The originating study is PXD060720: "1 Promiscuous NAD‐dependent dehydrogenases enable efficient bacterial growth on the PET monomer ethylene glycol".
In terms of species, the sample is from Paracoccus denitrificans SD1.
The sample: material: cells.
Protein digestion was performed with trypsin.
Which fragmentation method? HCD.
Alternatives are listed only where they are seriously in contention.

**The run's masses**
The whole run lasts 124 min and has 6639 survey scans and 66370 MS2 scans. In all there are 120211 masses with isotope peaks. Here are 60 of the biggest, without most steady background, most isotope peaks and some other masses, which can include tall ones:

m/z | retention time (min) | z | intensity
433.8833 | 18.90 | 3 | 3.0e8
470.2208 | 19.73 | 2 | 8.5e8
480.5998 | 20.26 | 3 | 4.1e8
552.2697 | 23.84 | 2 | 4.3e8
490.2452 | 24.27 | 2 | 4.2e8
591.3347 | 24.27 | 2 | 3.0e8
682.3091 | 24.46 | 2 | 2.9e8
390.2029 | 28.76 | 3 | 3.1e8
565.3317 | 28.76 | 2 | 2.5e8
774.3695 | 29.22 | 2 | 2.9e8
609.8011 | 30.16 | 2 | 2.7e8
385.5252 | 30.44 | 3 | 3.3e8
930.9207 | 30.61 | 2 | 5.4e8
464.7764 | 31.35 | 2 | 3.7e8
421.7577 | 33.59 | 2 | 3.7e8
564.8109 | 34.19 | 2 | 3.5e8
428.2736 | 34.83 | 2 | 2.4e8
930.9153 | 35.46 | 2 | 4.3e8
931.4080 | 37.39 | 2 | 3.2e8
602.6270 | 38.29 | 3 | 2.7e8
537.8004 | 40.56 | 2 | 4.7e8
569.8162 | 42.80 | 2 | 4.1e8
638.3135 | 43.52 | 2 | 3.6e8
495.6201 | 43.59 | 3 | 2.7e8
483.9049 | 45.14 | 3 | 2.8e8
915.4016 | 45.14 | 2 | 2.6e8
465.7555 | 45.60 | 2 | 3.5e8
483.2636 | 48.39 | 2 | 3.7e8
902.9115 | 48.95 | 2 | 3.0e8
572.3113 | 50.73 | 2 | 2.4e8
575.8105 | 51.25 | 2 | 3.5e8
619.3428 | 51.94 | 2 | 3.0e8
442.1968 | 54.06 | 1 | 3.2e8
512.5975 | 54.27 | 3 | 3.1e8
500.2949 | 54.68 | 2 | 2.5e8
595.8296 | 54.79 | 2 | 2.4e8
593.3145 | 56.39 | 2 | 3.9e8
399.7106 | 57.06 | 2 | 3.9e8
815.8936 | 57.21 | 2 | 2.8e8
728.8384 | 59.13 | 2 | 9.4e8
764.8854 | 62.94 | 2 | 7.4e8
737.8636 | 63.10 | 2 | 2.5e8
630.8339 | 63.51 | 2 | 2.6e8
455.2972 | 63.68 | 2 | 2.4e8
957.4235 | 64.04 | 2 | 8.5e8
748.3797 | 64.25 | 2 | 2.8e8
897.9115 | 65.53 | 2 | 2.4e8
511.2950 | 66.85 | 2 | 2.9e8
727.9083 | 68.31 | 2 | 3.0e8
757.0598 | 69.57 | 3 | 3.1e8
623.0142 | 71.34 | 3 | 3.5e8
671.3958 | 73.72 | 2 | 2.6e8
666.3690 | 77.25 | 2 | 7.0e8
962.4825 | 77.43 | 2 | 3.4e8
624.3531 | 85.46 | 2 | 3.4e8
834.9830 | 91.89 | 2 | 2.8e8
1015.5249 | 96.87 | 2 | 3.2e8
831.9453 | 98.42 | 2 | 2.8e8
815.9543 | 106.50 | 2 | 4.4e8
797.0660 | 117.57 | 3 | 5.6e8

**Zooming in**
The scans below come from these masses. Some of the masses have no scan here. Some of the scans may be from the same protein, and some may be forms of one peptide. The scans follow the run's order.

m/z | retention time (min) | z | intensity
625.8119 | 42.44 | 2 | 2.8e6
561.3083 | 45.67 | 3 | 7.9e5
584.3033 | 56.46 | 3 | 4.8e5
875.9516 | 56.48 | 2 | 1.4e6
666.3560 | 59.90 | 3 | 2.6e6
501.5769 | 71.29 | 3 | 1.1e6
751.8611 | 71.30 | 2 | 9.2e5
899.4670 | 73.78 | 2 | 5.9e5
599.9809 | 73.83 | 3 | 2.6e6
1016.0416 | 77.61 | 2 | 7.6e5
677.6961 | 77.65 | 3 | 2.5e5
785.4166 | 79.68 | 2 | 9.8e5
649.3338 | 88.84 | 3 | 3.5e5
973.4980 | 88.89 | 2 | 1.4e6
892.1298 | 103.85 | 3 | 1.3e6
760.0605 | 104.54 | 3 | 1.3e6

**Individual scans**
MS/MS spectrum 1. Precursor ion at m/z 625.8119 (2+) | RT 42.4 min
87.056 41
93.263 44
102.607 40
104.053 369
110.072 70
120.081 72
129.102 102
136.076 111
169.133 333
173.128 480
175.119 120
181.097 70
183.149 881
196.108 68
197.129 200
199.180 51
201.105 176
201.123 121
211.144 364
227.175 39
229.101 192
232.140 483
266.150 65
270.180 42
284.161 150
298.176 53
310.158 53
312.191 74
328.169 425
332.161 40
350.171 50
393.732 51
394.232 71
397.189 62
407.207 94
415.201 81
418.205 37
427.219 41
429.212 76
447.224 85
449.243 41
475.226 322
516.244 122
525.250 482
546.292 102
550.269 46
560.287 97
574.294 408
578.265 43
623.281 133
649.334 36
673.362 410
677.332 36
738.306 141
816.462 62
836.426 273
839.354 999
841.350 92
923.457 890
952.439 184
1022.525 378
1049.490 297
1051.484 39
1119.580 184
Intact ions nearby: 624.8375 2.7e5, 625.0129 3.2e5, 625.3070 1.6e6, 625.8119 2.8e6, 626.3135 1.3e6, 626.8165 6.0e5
What each peak is: 175.119 y1; 232.140 y2; 418.205 y4; 475.226 y5; 574.294 y6; 673.362 y7; 836.426 y8; 923.457 y9; 1022.525 y10; 1119.580 y11; 229.101 b2; 328.169 b3; 415.201 b4; 578.265 b5; 677.332 b6; 310.158 b3-H2O; 397.189 b4-H2O; 201.105 a2; 550.269 a5; 649.334 a6; 169.133 int PV-CO; 197.129 int PV; 266.150 int PVS-H2O; 284.161 int PVS; 332.161 int VSY-H2O; 350.171 int VSY; 447.224 int PVSY; 449.243 int VSYV; 546.292 int PVSYV; 104.053 immonium M; 136.076 immonium Y
First choice: MPVSYVVGADGR (confidence 99%)
Source protein: DEAD/DEAH box helicase domain protein (Pden_1527, A1B283)
Probable co-eluting peptide: SLPITDTDMTR (2+), giving 201.123 b2; 298.176 b3; 407.207 y3; 623.281 y5; 738.306 y6; 839.354 y7; 952.439 y8; 1049.490 y9

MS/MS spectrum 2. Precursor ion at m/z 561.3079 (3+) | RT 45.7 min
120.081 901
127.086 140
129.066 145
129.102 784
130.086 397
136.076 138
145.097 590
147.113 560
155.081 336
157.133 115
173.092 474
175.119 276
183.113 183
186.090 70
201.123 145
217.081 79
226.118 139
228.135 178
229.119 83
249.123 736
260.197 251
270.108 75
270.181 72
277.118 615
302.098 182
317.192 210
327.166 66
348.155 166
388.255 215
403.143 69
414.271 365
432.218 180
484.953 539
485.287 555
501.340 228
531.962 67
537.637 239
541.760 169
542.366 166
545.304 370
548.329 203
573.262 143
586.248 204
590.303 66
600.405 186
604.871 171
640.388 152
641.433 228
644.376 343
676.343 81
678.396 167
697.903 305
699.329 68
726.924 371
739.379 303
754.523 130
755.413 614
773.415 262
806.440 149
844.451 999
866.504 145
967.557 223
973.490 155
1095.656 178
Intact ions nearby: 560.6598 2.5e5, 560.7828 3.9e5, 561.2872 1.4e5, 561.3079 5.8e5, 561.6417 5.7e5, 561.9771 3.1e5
What each peak is: 147.113 y1; 260.197 y2; 388.255 y4; 501.340 y5; 600.405 y6; 866.504 y8; 967.557 y9; 1095.656 y10; 548.329 y10++; 604.871 y11++; 640.388 y12++; 697.903 y13++; 755.413 y14++; 173.092 b2; 403.143 b4; 541.760 b10++; 676.343 b13++; 129.102 y1-H2O; 130.086 y1-NH3; 155.081 b2-H2O; 270.108 b3-H2O; 145.097 a2; 270.181 int VLG; 302.098 int DDA; 414.271 int ALKT
First choice: ATDDALKTEHVLGALK (confidence 99%)
Source protein: DEAD/DEAH box helicase domain protein (Pden_1527, A1B283)
Probable co-eluting peptide: FEAEVLDAAR (2+), giving 175.119 y1; 277.118 b2; 317.192 y3; 348.155 b3; 432.218 y4; 545.304 y5; 644.376 y6; 773.415 y7; 844.451 y8; 973.490 y9

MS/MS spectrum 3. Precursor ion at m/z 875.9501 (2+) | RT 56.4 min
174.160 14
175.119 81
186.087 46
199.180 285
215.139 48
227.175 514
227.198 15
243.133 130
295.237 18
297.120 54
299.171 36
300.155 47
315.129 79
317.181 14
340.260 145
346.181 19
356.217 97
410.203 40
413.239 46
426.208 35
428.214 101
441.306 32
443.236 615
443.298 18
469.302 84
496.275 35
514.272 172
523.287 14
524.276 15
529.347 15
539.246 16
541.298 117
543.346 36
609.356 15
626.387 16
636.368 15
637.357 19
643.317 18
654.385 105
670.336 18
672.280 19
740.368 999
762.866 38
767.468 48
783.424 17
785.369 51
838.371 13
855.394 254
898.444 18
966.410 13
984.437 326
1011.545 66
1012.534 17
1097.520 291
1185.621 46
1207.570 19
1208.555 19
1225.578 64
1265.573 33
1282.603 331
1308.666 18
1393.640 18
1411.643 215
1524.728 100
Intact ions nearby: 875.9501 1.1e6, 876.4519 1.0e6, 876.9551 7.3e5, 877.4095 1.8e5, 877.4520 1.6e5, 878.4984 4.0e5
What each peak is: 175.119 y1; 346.181 y3; 443.236 y4; 514.272 y5; 643.317 y6; 740.368 y7; 855.394 y8; 984.437 y9; 1097.520 y10; 1225.578 y11; 1282.603 y12; 1411.643 y13; 1524.728 y14; 762.866 y14++; 227.175 b2; 340.260 b3; 469.302 b4; 654.385 b6; 767.468 b7; 1308.666 b12; 426.208 y4-NH3; 838.371 y8-NH3; 1207.570 y11-H2O; 1208.555 y11-NH3; 1265.573 y12-NH3; 1393.640 y13-H2O; 636.368 b6-H2O; 637.357 b6-NH3; 199.180 a2; 441.306 a4; 626.387 a6; 186.087 int GQ; 215.139 int LE-CO; 243.133 int LE; 297.120 int EGQ-H2O; 299.171 int GQL; 300.155 int LEG; 315.129 int EGQ; 356.217 int LLE; 413.239 int LLEG; 428.214 int LEGQ
First choice: ILLEGQLEDPEAPGNR (confidence 99%)
Source protein: DEAD/DEAH box helicase domain protein (Pden_1527, A1B283)

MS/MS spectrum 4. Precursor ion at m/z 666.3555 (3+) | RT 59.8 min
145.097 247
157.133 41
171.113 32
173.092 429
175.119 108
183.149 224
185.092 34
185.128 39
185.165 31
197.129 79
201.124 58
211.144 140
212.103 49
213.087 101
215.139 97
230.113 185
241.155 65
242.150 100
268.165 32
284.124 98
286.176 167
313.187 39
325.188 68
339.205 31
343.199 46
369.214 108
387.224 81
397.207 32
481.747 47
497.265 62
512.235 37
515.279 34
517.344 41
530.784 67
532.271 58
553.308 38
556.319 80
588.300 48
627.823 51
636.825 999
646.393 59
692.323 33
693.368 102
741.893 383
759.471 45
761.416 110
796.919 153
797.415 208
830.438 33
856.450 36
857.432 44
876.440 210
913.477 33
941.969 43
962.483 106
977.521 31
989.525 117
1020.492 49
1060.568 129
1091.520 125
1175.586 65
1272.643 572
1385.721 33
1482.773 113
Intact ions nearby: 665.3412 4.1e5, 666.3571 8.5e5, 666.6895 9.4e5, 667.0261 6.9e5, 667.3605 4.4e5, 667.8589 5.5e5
What each peak is: 175.119 y1; 517.344 y4; 646.393 y5; 761.416 y6; 876.440 y7; 989.525 y8; 1060.568 y9; 530.784 y9++; 1175.586 y10; 588.300 y10++; 1272.643 y11; 636.825 y11++; 1385.721 y12; 693.368 y12++; 1482.773 y13; 741.893 y13++; 856.450 y15++; 173.092 b2; 286.176 b3; 387.224 b4; 515.279 b5; 627.823 y11-H2O++; 796.919 y14-H2O++; 797.415 y14-NH3++; 268.165 b3-H2O; 369.214 b4-H2O; 497.265 b5-H2O; 145.097 a2; 157.133 int AL-CO; 183.149 int PL-CO; 185.092 int PD-CO; 185.128 int AL; 197.129 int LT-H2O; 211.144 int PL; 212.103 int TQ-H2O; 213.087 int PD; 215.139 int LT; 230.113 int TQ; 284.124 int PDA; 325.188 int LTQ-H2O; 339.205 int QPL; 343.199 int LTQ; 397.207 int LPDA; 512.235 int PDALD
First choice: TALTQPLPDALDDETLKR (confidence 99%)
Source protein: DEAD/DEAH box helicase domain protein (Pden_1527, A1B283)

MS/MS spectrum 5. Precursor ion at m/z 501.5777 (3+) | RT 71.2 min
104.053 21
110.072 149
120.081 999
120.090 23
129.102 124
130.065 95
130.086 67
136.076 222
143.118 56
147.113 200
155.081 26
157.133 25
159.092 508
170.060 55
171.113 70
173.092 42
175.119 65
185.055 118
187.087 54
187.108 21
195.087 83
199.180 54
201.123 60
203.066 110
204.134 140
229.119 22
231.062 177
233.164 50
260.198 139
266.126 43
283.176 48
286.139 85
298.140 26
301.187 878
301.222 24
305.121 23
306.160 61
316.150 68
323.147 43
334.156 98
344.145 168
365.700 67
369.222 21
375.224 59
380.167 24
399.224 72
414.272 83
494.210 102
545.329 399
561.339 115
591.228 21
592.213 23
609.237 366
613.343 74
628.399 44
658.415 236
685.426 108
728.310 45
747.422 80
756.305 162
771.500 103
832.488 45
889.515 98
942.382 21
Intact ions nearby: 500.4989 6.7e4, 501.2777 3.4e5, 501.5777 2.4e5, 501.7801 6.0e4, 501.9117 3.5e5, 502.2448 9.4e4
What each peak is: 147.113 y1; 204.134 y2; 301.187 y3; 414.272 y4; 561.339 y5; 747.422 y6; 195.087 b2; 266.126 b3; 323.147 b4; 380.167 b5; 494.210 b6; 609.237 b7; 305.121 b7++; 756.305 b8; 942.382 b9; 129.102 y1-H2O; 130.086 y1-NH3; 187.108 y2-NH3; 283.176 y3-H2O; 365.700 y6-NH3++; 591.228 b7-H2O; 592.213 b7-NH3; 728.310 a8; 155.081 int PG; 306.160 int FW-CO; 334.156 int FW; 110.072 immonium H; 120.081 immonium F; 159.092 immonium W
First choice: HGAGGNDFWFIPGK (confidence 99%)
Source protein: DEAD/DEAH box helicase domain protein (Pden_1527, A1B283)

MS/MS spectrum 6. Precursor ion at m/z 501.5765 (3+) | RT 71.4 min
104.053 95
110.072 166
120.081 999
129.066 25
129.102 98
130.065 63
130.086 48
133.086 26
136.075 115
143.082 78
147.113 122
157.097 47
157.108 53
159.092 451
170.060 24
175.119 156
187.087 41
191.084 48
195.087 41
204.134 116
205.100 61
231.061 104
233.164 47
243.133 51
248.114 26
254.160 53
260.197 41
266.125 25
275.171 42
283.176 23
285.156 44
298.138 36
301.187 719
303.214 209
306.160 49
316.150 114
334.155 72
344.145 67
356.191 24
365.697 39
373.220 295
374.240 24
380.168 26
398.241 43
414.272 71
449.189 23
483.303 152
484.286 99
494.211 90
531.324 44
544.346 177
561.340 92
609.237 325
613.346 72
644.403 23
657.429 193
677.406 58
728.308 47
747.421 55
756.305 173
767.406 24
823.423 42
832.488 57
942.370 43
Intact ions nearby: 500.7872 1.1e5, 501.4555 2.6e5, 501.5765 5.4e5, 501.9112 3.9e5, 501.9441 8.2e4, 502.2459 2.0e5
The same precursor as scan 5 and at about the same time. Shared peaks include that scan's b7, b8, y1, y2, y3, y4, y5 and y6.
What each peak is: 147.113 y1; 204.134 y2; 301.187 y3; 414.272 y4; 561.340 y5; 747.421 y6; 195.087 b2; 266.125 b3; 380.168 b5; 494.211 b6; 609.237 b7; 756.305 b8; 129.102 y1-H2O; 130.086 y1-NH3; 283.176 y3-H2O; 365.697 y6-NH3++; 248.114 b3-H2O; 728.308 a8; 129.066 int GA; 306.160 int FW-CO; 334.155 int FW; 110.072 immonium H; 120.081 immonium F; 159.092 immonium W
First choice: HGAGGNDFWFIPGK (confidence 99%)
Source protein: DEAD/DEAH box helicase domain protein (Pden_1527, A1B283)

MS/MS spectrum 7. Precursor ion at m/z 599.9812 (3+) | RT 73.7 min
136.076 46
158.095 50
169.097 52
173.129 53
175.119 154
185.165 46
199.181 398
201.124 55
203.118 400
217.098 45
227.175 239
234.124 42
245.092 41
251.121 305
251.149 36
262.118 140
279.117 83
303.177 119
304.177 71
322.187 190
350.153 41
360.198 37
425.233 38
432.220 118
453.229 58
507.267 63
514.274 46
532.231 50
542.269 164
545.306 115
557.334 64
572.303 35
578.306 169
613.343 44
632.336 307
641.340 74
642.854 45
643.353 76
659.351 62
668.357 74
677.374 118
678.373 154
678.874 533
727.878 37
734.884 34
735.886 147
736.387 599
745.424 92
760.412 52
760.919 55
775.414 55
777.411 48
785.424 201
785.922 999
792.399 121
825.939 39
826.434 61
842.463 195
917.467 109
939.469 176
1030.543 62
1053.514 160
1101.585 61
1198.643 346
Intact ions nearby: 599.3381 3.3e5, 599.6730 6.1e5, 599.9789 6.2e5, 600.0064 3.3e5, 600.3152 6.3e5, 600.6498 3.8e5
What each peak is: 175.119 y1; 303.177 y2; 432.220 y3; 545.306 y4; 632.336 y5; 745.424 y6; 917.467 y8; 1030.543 y9; 1101.585 y10; 1198.643 y11; 668.357 y12++; 760.412 y14++; 825.939 y15++; 279.117 b2; 350.153 b3; 1053.514 b10; 158.095 y1-NH3; 507.267 y9-NH3++; 659.351 y12-H2O++; 251.121 a2; 322.187 int AIH; 453.229 int MAIH; 760.919 y14++ isotope; 826.434 y15++ isotope
First choice: FMAIHPALGDLSLEQR (confidence 99%)
Source protein: DEAD/DEAH box helicase domain protein (Pden_1527, A1B283)
Probable co-eluting peptide: FNFDVAFGGAR (2+), giving 262.118 b2; 360.198 y4; 578.306 y6; 677.374 y7; 792.399 y8; 939.469 y9

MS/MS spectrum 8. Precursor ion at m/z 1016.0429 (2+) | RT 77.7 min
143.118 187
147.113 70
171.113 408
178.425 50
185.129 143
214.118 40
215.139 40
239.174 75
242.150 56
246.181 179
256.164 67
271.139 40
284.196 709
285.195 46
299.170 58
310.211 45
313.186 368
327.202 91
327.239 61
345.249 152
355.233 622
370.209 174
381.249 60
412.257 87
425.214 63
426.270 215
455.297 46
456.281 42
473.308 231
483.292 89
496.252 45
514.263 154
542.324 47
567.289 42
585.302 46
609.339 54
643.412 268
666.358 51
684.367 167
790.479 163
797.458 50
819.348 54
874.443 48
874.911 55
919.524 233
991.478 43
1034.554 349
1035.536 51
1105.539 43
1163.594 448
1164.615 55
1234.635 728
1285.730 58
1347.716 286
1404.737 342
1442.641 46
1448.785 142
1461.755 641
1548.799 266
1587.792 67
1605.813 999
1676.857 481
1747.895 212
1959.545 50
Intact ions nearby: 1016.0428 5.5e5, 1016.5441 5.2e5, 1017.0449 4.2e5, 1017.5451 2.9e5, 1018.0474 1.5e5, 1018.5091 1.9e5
What each peak is: 147.113 y1; 246.181 y2; 345.249 y3; 473.308 y4; 643.412 y6; 790.479 y7; 919.524 y8; 1034.554 y9; 1163.594 y10; 1234.635 y11; 1347.716 y12; 1404.737 y13; 1461.755 y14; 1548.799 y15; 1605.813 y16; 1676.857 y17; 1747.895 y18; 874.443 y18++; 171.113 b2; 284.196 b3; 355.233 b4; 426.270 b5; 483.292 b6; 684.367 b9; 797.458 b10; 327.239 y3-H2O; 455.297 y4-H2O; 456.281 y4-NH3; 1587.792 y16-H2O; 609.339 b8-H2O; 666.358 b9-H2O; 143.118 a2; 185.129 int IA; 242.150 int LQ; 256.164 int IAA; 299.170 int GLQ; 313.186 int IAAG; 327.202 int QVV
First choice: AVIAAGSGGLAEDEFGLQVVK (confidence 99%)
Source protein: DEAD/DEAH box helicase domain protein (Pden_1527, A1B283)

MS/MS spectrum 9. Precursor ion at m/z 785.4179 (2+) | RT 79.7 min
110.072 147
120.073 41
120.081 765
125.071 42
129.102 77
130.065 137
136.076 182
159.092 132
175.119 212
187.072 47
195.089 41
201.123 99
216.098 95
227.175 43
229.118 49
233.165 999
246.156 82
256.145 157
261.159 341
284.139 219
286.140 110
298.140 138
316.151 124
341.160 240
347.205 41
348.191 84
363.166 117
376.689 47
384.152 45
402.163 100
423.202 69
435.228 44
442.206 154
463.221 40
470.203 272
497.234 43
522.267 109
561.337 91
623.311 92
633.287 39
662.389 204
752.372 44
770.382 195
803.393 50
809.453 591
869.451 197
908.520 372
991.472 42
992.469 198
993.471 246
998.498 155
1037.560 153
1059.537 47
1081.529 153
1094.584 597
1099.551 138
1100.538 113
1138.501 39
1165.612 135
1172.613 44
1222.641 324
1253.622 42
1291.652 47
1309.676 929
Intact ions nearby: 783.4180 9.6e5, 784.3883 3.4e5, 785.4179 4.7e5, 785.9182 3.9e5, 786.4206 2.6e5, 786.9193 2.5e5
What each peak is: 175.119 y1; 246.156 y2; 347.205 y3; 561.337 y5; 662.389 y6; 809.453 y7; 908.520 y8; 1037.560 y9; 1094.584 y10; 1165.612 y11; 1222.641 y12; 1309.676 y13; 261.159 b2; 348.191 b3; 1291.652 y13-H2O; 233.165 a2; 187.072 int GE; 201.123 int IS; 216.098 int SGA; 229.118 int EV; 286.140 int GEV; 120.081 immonium F
First choice: FISGAGEVFTTLTAR (confidence 99%)
Source protein: DEAD/DEAH box helicase domain protein (Pden_1527, A1B283)

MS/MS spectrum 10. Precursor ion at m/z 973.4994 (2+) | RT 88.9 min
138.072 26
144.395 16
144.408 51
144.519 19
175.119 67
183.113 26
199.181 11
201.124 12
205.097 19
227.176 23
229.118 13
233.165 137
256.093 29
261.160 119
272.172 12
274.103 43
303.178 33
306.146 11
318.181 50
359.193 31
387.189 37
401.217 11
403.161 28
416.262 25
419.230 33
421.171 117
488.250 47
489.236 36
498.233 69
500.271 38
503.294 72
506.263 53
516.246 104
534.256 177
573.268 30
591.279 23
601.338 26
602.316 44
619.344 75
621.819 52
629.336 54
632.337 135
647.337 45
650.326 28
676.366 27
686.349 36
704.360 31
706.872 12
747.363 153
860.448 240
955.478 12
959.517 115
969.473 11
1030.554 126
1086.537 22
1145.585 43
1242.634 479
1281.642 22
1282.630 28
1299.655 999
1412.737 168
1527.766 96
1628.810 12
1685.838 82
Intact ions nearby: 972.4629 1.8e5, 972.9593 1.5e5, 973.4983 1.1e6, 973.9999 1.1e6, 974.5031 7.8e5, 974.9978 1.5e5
What each peak is: 175.119 y1; 303.178 y2; 416.262 y3; 503.294 y4; 632.337 y5; 747.363 y6; 860.448 y7; 959.517 y8; 1030.554 y9; 1145.585 y10; 1242.634 y11; 621.819 y11++; 1299.655 y12; 650.326 y12++; 1412.737 y13; 706.872 y13++; 1527.766 y14; 1628.810 y15; 1685.838 y16; 261.160 b2; 318.181 b3; 419.230 b4; 534.256 b5; 647.337 b6; 704.360 b7; 1086.537 b11; 1281.642 y12-H2O; 1282.630 y12-NH3; 401.217 b4-H2O; 516.246 b5-H2O; 629.336 b6-H2O; 686.349 b7-H2O; 969.473 b10-H2O; 233.165 a2; 506.263 a5; 619.344 a6; 676.366 a7; 183.113 int SL-H2O; 201.124 int SL; 205.097 int FG; 229.118 int DI; 256.093 int GTD-H2O; 274.103 int GTD; 306.146 int FGT; 387.189 int GTDI; 421.171 int FGTD
First choice: LFGTDIGPDAVIDESLQR (confidence 99%)
Source protein: DEAD/DEAH box helicase domain protein (Pden_1527, A1B283)

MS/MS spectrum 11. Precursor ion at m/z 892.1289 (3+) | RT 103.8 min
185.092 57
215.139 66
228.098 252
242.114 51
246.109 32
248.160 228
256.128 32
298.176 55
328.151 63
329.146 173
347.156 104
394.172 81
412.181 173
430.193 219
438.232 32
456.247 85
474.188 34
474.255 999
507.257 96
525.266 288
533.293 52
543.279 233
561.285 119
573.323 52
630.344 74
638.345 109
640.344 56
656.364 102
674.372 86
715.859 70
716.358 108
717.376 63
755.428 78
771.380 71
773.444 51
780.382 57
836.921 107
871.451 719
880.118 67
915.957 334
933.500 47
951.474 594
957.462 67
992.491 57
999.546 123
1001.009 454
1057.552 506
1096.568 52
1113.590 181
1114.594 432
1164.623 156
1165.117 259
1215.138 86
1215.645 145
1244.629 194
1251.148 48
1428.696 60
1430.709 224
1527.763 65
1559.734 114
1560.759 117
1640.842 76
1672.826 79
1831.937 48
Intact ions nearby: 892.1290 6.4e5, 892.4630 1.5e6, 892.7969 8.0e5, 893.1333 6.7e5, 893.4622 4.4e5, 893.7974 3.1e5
What each peak is: 248.160 y2; 474.255 y4; 573.323 y5; 630.344 y6; 717.376 y7; 871.451 y9; 999.546 y10; 1113.590 y11; 1244.629 y12; 1430.709 y13; 715.859 y13++; 780.382 y14++; 1672.826 y15; 836.921 y15++; 915.957 y17++; 951.474 y18++; 1001.009 y19++; 1057.552 y20++; 1164.623 y22++; 1215.138 y23++; 246.109 b3; 347.156 b4; 561.285 b6; 674.372 b7; 773.444 b8; 456.247 y4-H2O; 1096.568 y11-NH3; 771.380 y14-H2O++; 992.491 y19-NH3++; 228.098 b3-H2O; 329.146 b4-H2O; 430.193 b5-H2O; 543.279 b6-H2O; 656.364 b7-H2O; 755.428 b8-H2O; 533.293 a6; 215.139 int TL; 242.114 int PGS; 328.151 int PET; 716.358 y13++ isotope; 1165.117 y22++ isotope; 1215.645 y23++ isotope
First choice: SSATTLLVASALEWMNKPGSGVPETK (confidence 99%)
Source protein: DEAD/DEAH box helicase domain protein (Pden_1527, A1B283)

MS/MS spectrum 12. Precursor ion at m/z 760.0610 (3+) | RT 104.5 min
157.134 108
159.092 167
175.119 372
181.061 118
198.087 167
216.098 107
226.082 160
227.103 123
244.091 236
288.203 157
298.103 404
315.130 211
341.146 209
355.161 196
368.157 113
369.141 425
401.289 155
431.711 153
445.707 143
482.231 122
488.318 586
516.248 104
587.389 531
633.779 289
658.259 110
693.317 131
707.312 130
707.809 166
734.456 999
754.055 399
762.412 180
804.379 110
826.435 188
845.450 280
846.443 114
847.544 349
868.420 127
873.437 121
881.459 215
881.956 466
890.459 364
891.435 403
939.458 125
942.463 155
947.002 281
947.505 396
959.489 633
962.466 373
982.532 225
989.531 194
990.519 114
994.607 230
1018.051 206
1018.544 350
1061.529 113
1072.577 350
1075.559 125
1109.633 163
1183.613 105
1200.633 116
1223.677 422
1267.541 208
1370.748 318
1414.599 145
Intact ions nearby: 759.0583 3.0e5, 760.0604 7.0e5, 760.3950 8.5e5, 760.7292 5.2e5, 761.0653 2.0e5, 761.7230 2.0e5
What each peak is: 175.119 y1; 288.203 y2; 401.289 y3; 488.318 y4; 587.389 y5; 734.456 y6; 847.544 y7; 994.607 y8; 1109.633 y9; 1223.677 y10; 1370.748 y11; 826.435 y14++; 890.459 y15++; 947.002 y16++; 982.532 y17++; 1018.051 y18++; 1075.559 y19++; 244.091 b2; 315.130 b3; 939.458 b17++; 881.459 y15-H2O++; 881.956 y15-NH3++; 226.082 b2-H2O; 298.103 b3-NH3; 368.157 b4-H2O; 369.141 b4-NH3; 482.231 b5-NH3; 445.707 b9-H2O++; 1267.541 b12-NH3; 633.779 b12-H2O++; 1414.599 b13-NH3; 707.312 b13-H2O++; 707.809 b13-NH3++; 216.098 a2; 754.055 precursor-H2O+++; 947.505 y16++ isotope; 1018.544 y18++ isotope
First choice: QDAALQSGHFNDFLFVSLLR (confidence 99%)
Source protein: DEAD/DEAH box helicase domain protein (Pden_1527, A1B283)

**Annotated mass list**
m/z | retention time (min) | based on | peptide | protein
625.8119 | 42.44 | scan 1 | MPVSYVVGADGR | DEAD/DEAH box helicase domain protein (A1B283)
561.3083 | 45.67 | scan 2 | ATDDALKTEHVLGALK | DEAD/DEAH box helicase domain protein (A1B283)
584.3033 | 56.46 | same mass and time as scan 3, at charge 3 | ILLEGQLEDPEAPGNR | DEAD/DEAH box helicase domain protein (A1B283)
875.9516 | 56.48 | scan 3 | ILLEGQLEDPEAPGNR | DEAD/DEAH box helicase domain protein (A1B283)
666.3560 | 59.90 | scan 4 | TALTQPLPDALDDETLKR | DEAD/DEAH box helicase domain protein (A1B283)
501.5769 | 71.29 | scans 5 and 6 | HGAGGNDFWFIPGK | DEAD/DEAH box helicase domain protein (A1B283)
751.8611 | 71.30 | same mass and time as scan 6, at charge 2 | HGAGGNDFWFIPGK | DEAD/DEAH box helicase domain protein (A1B283)
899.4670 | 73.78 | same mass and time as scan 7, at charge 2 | FMAIHPALGDLSLEQR | DEAD/DEAH box helicase domain protein (A1B283)
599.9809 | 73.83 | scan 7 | FMAIHPALGDLSLEQR | DEAD/DEAH box helicase domain protein (A1B283)
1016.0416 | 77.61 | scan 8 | AVIAAGSGGLAEDEFGLQVVK | DEAD/DEAH box helicase domain protein (A1B283)
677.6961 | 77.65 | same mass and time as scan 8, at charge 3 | AVIAAGSGGLAEDEFGLQVVK | DEAD/DEAH box helicase domain protein (A1B283)
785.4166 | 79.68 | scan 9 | FISGAGEVFTTLTAR | DEAD/DEAH box helicase domain protein (A1B283)
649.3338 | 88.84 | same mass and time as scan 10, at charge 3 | LFGTDIGPDAVIDESLQR | DEAD/DEAH box helicase domain protein (A1B283)
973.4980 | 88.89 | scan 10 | LFGTDIGPDAVIDESLQR | DEAD/DEAH box helicase domain protein (A1B283)
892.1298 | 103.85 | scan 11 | SSATTLLVASALEWMNKPGSGVPETK | DEAD/DEAH box helicase domain protein (A1B283)
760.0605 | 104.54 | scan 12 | QDAALQSGHFNDFLFVSLLR | DEAD/DEAH box helicase domain protein (A1B283)

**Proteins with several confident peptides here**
- Scans 1, 2, 3, 4, 5, 6, 7, 8, 9, 10, 11 and 12: 11 peptides of DEAD/DEAH box helicase domain protein (Pden_1527, A1B283). These scans cover residues 289-340, 419-433, 437-452, 542-567, 597-622, 633-652, 658-678 and 757-772 of its 1725 residues.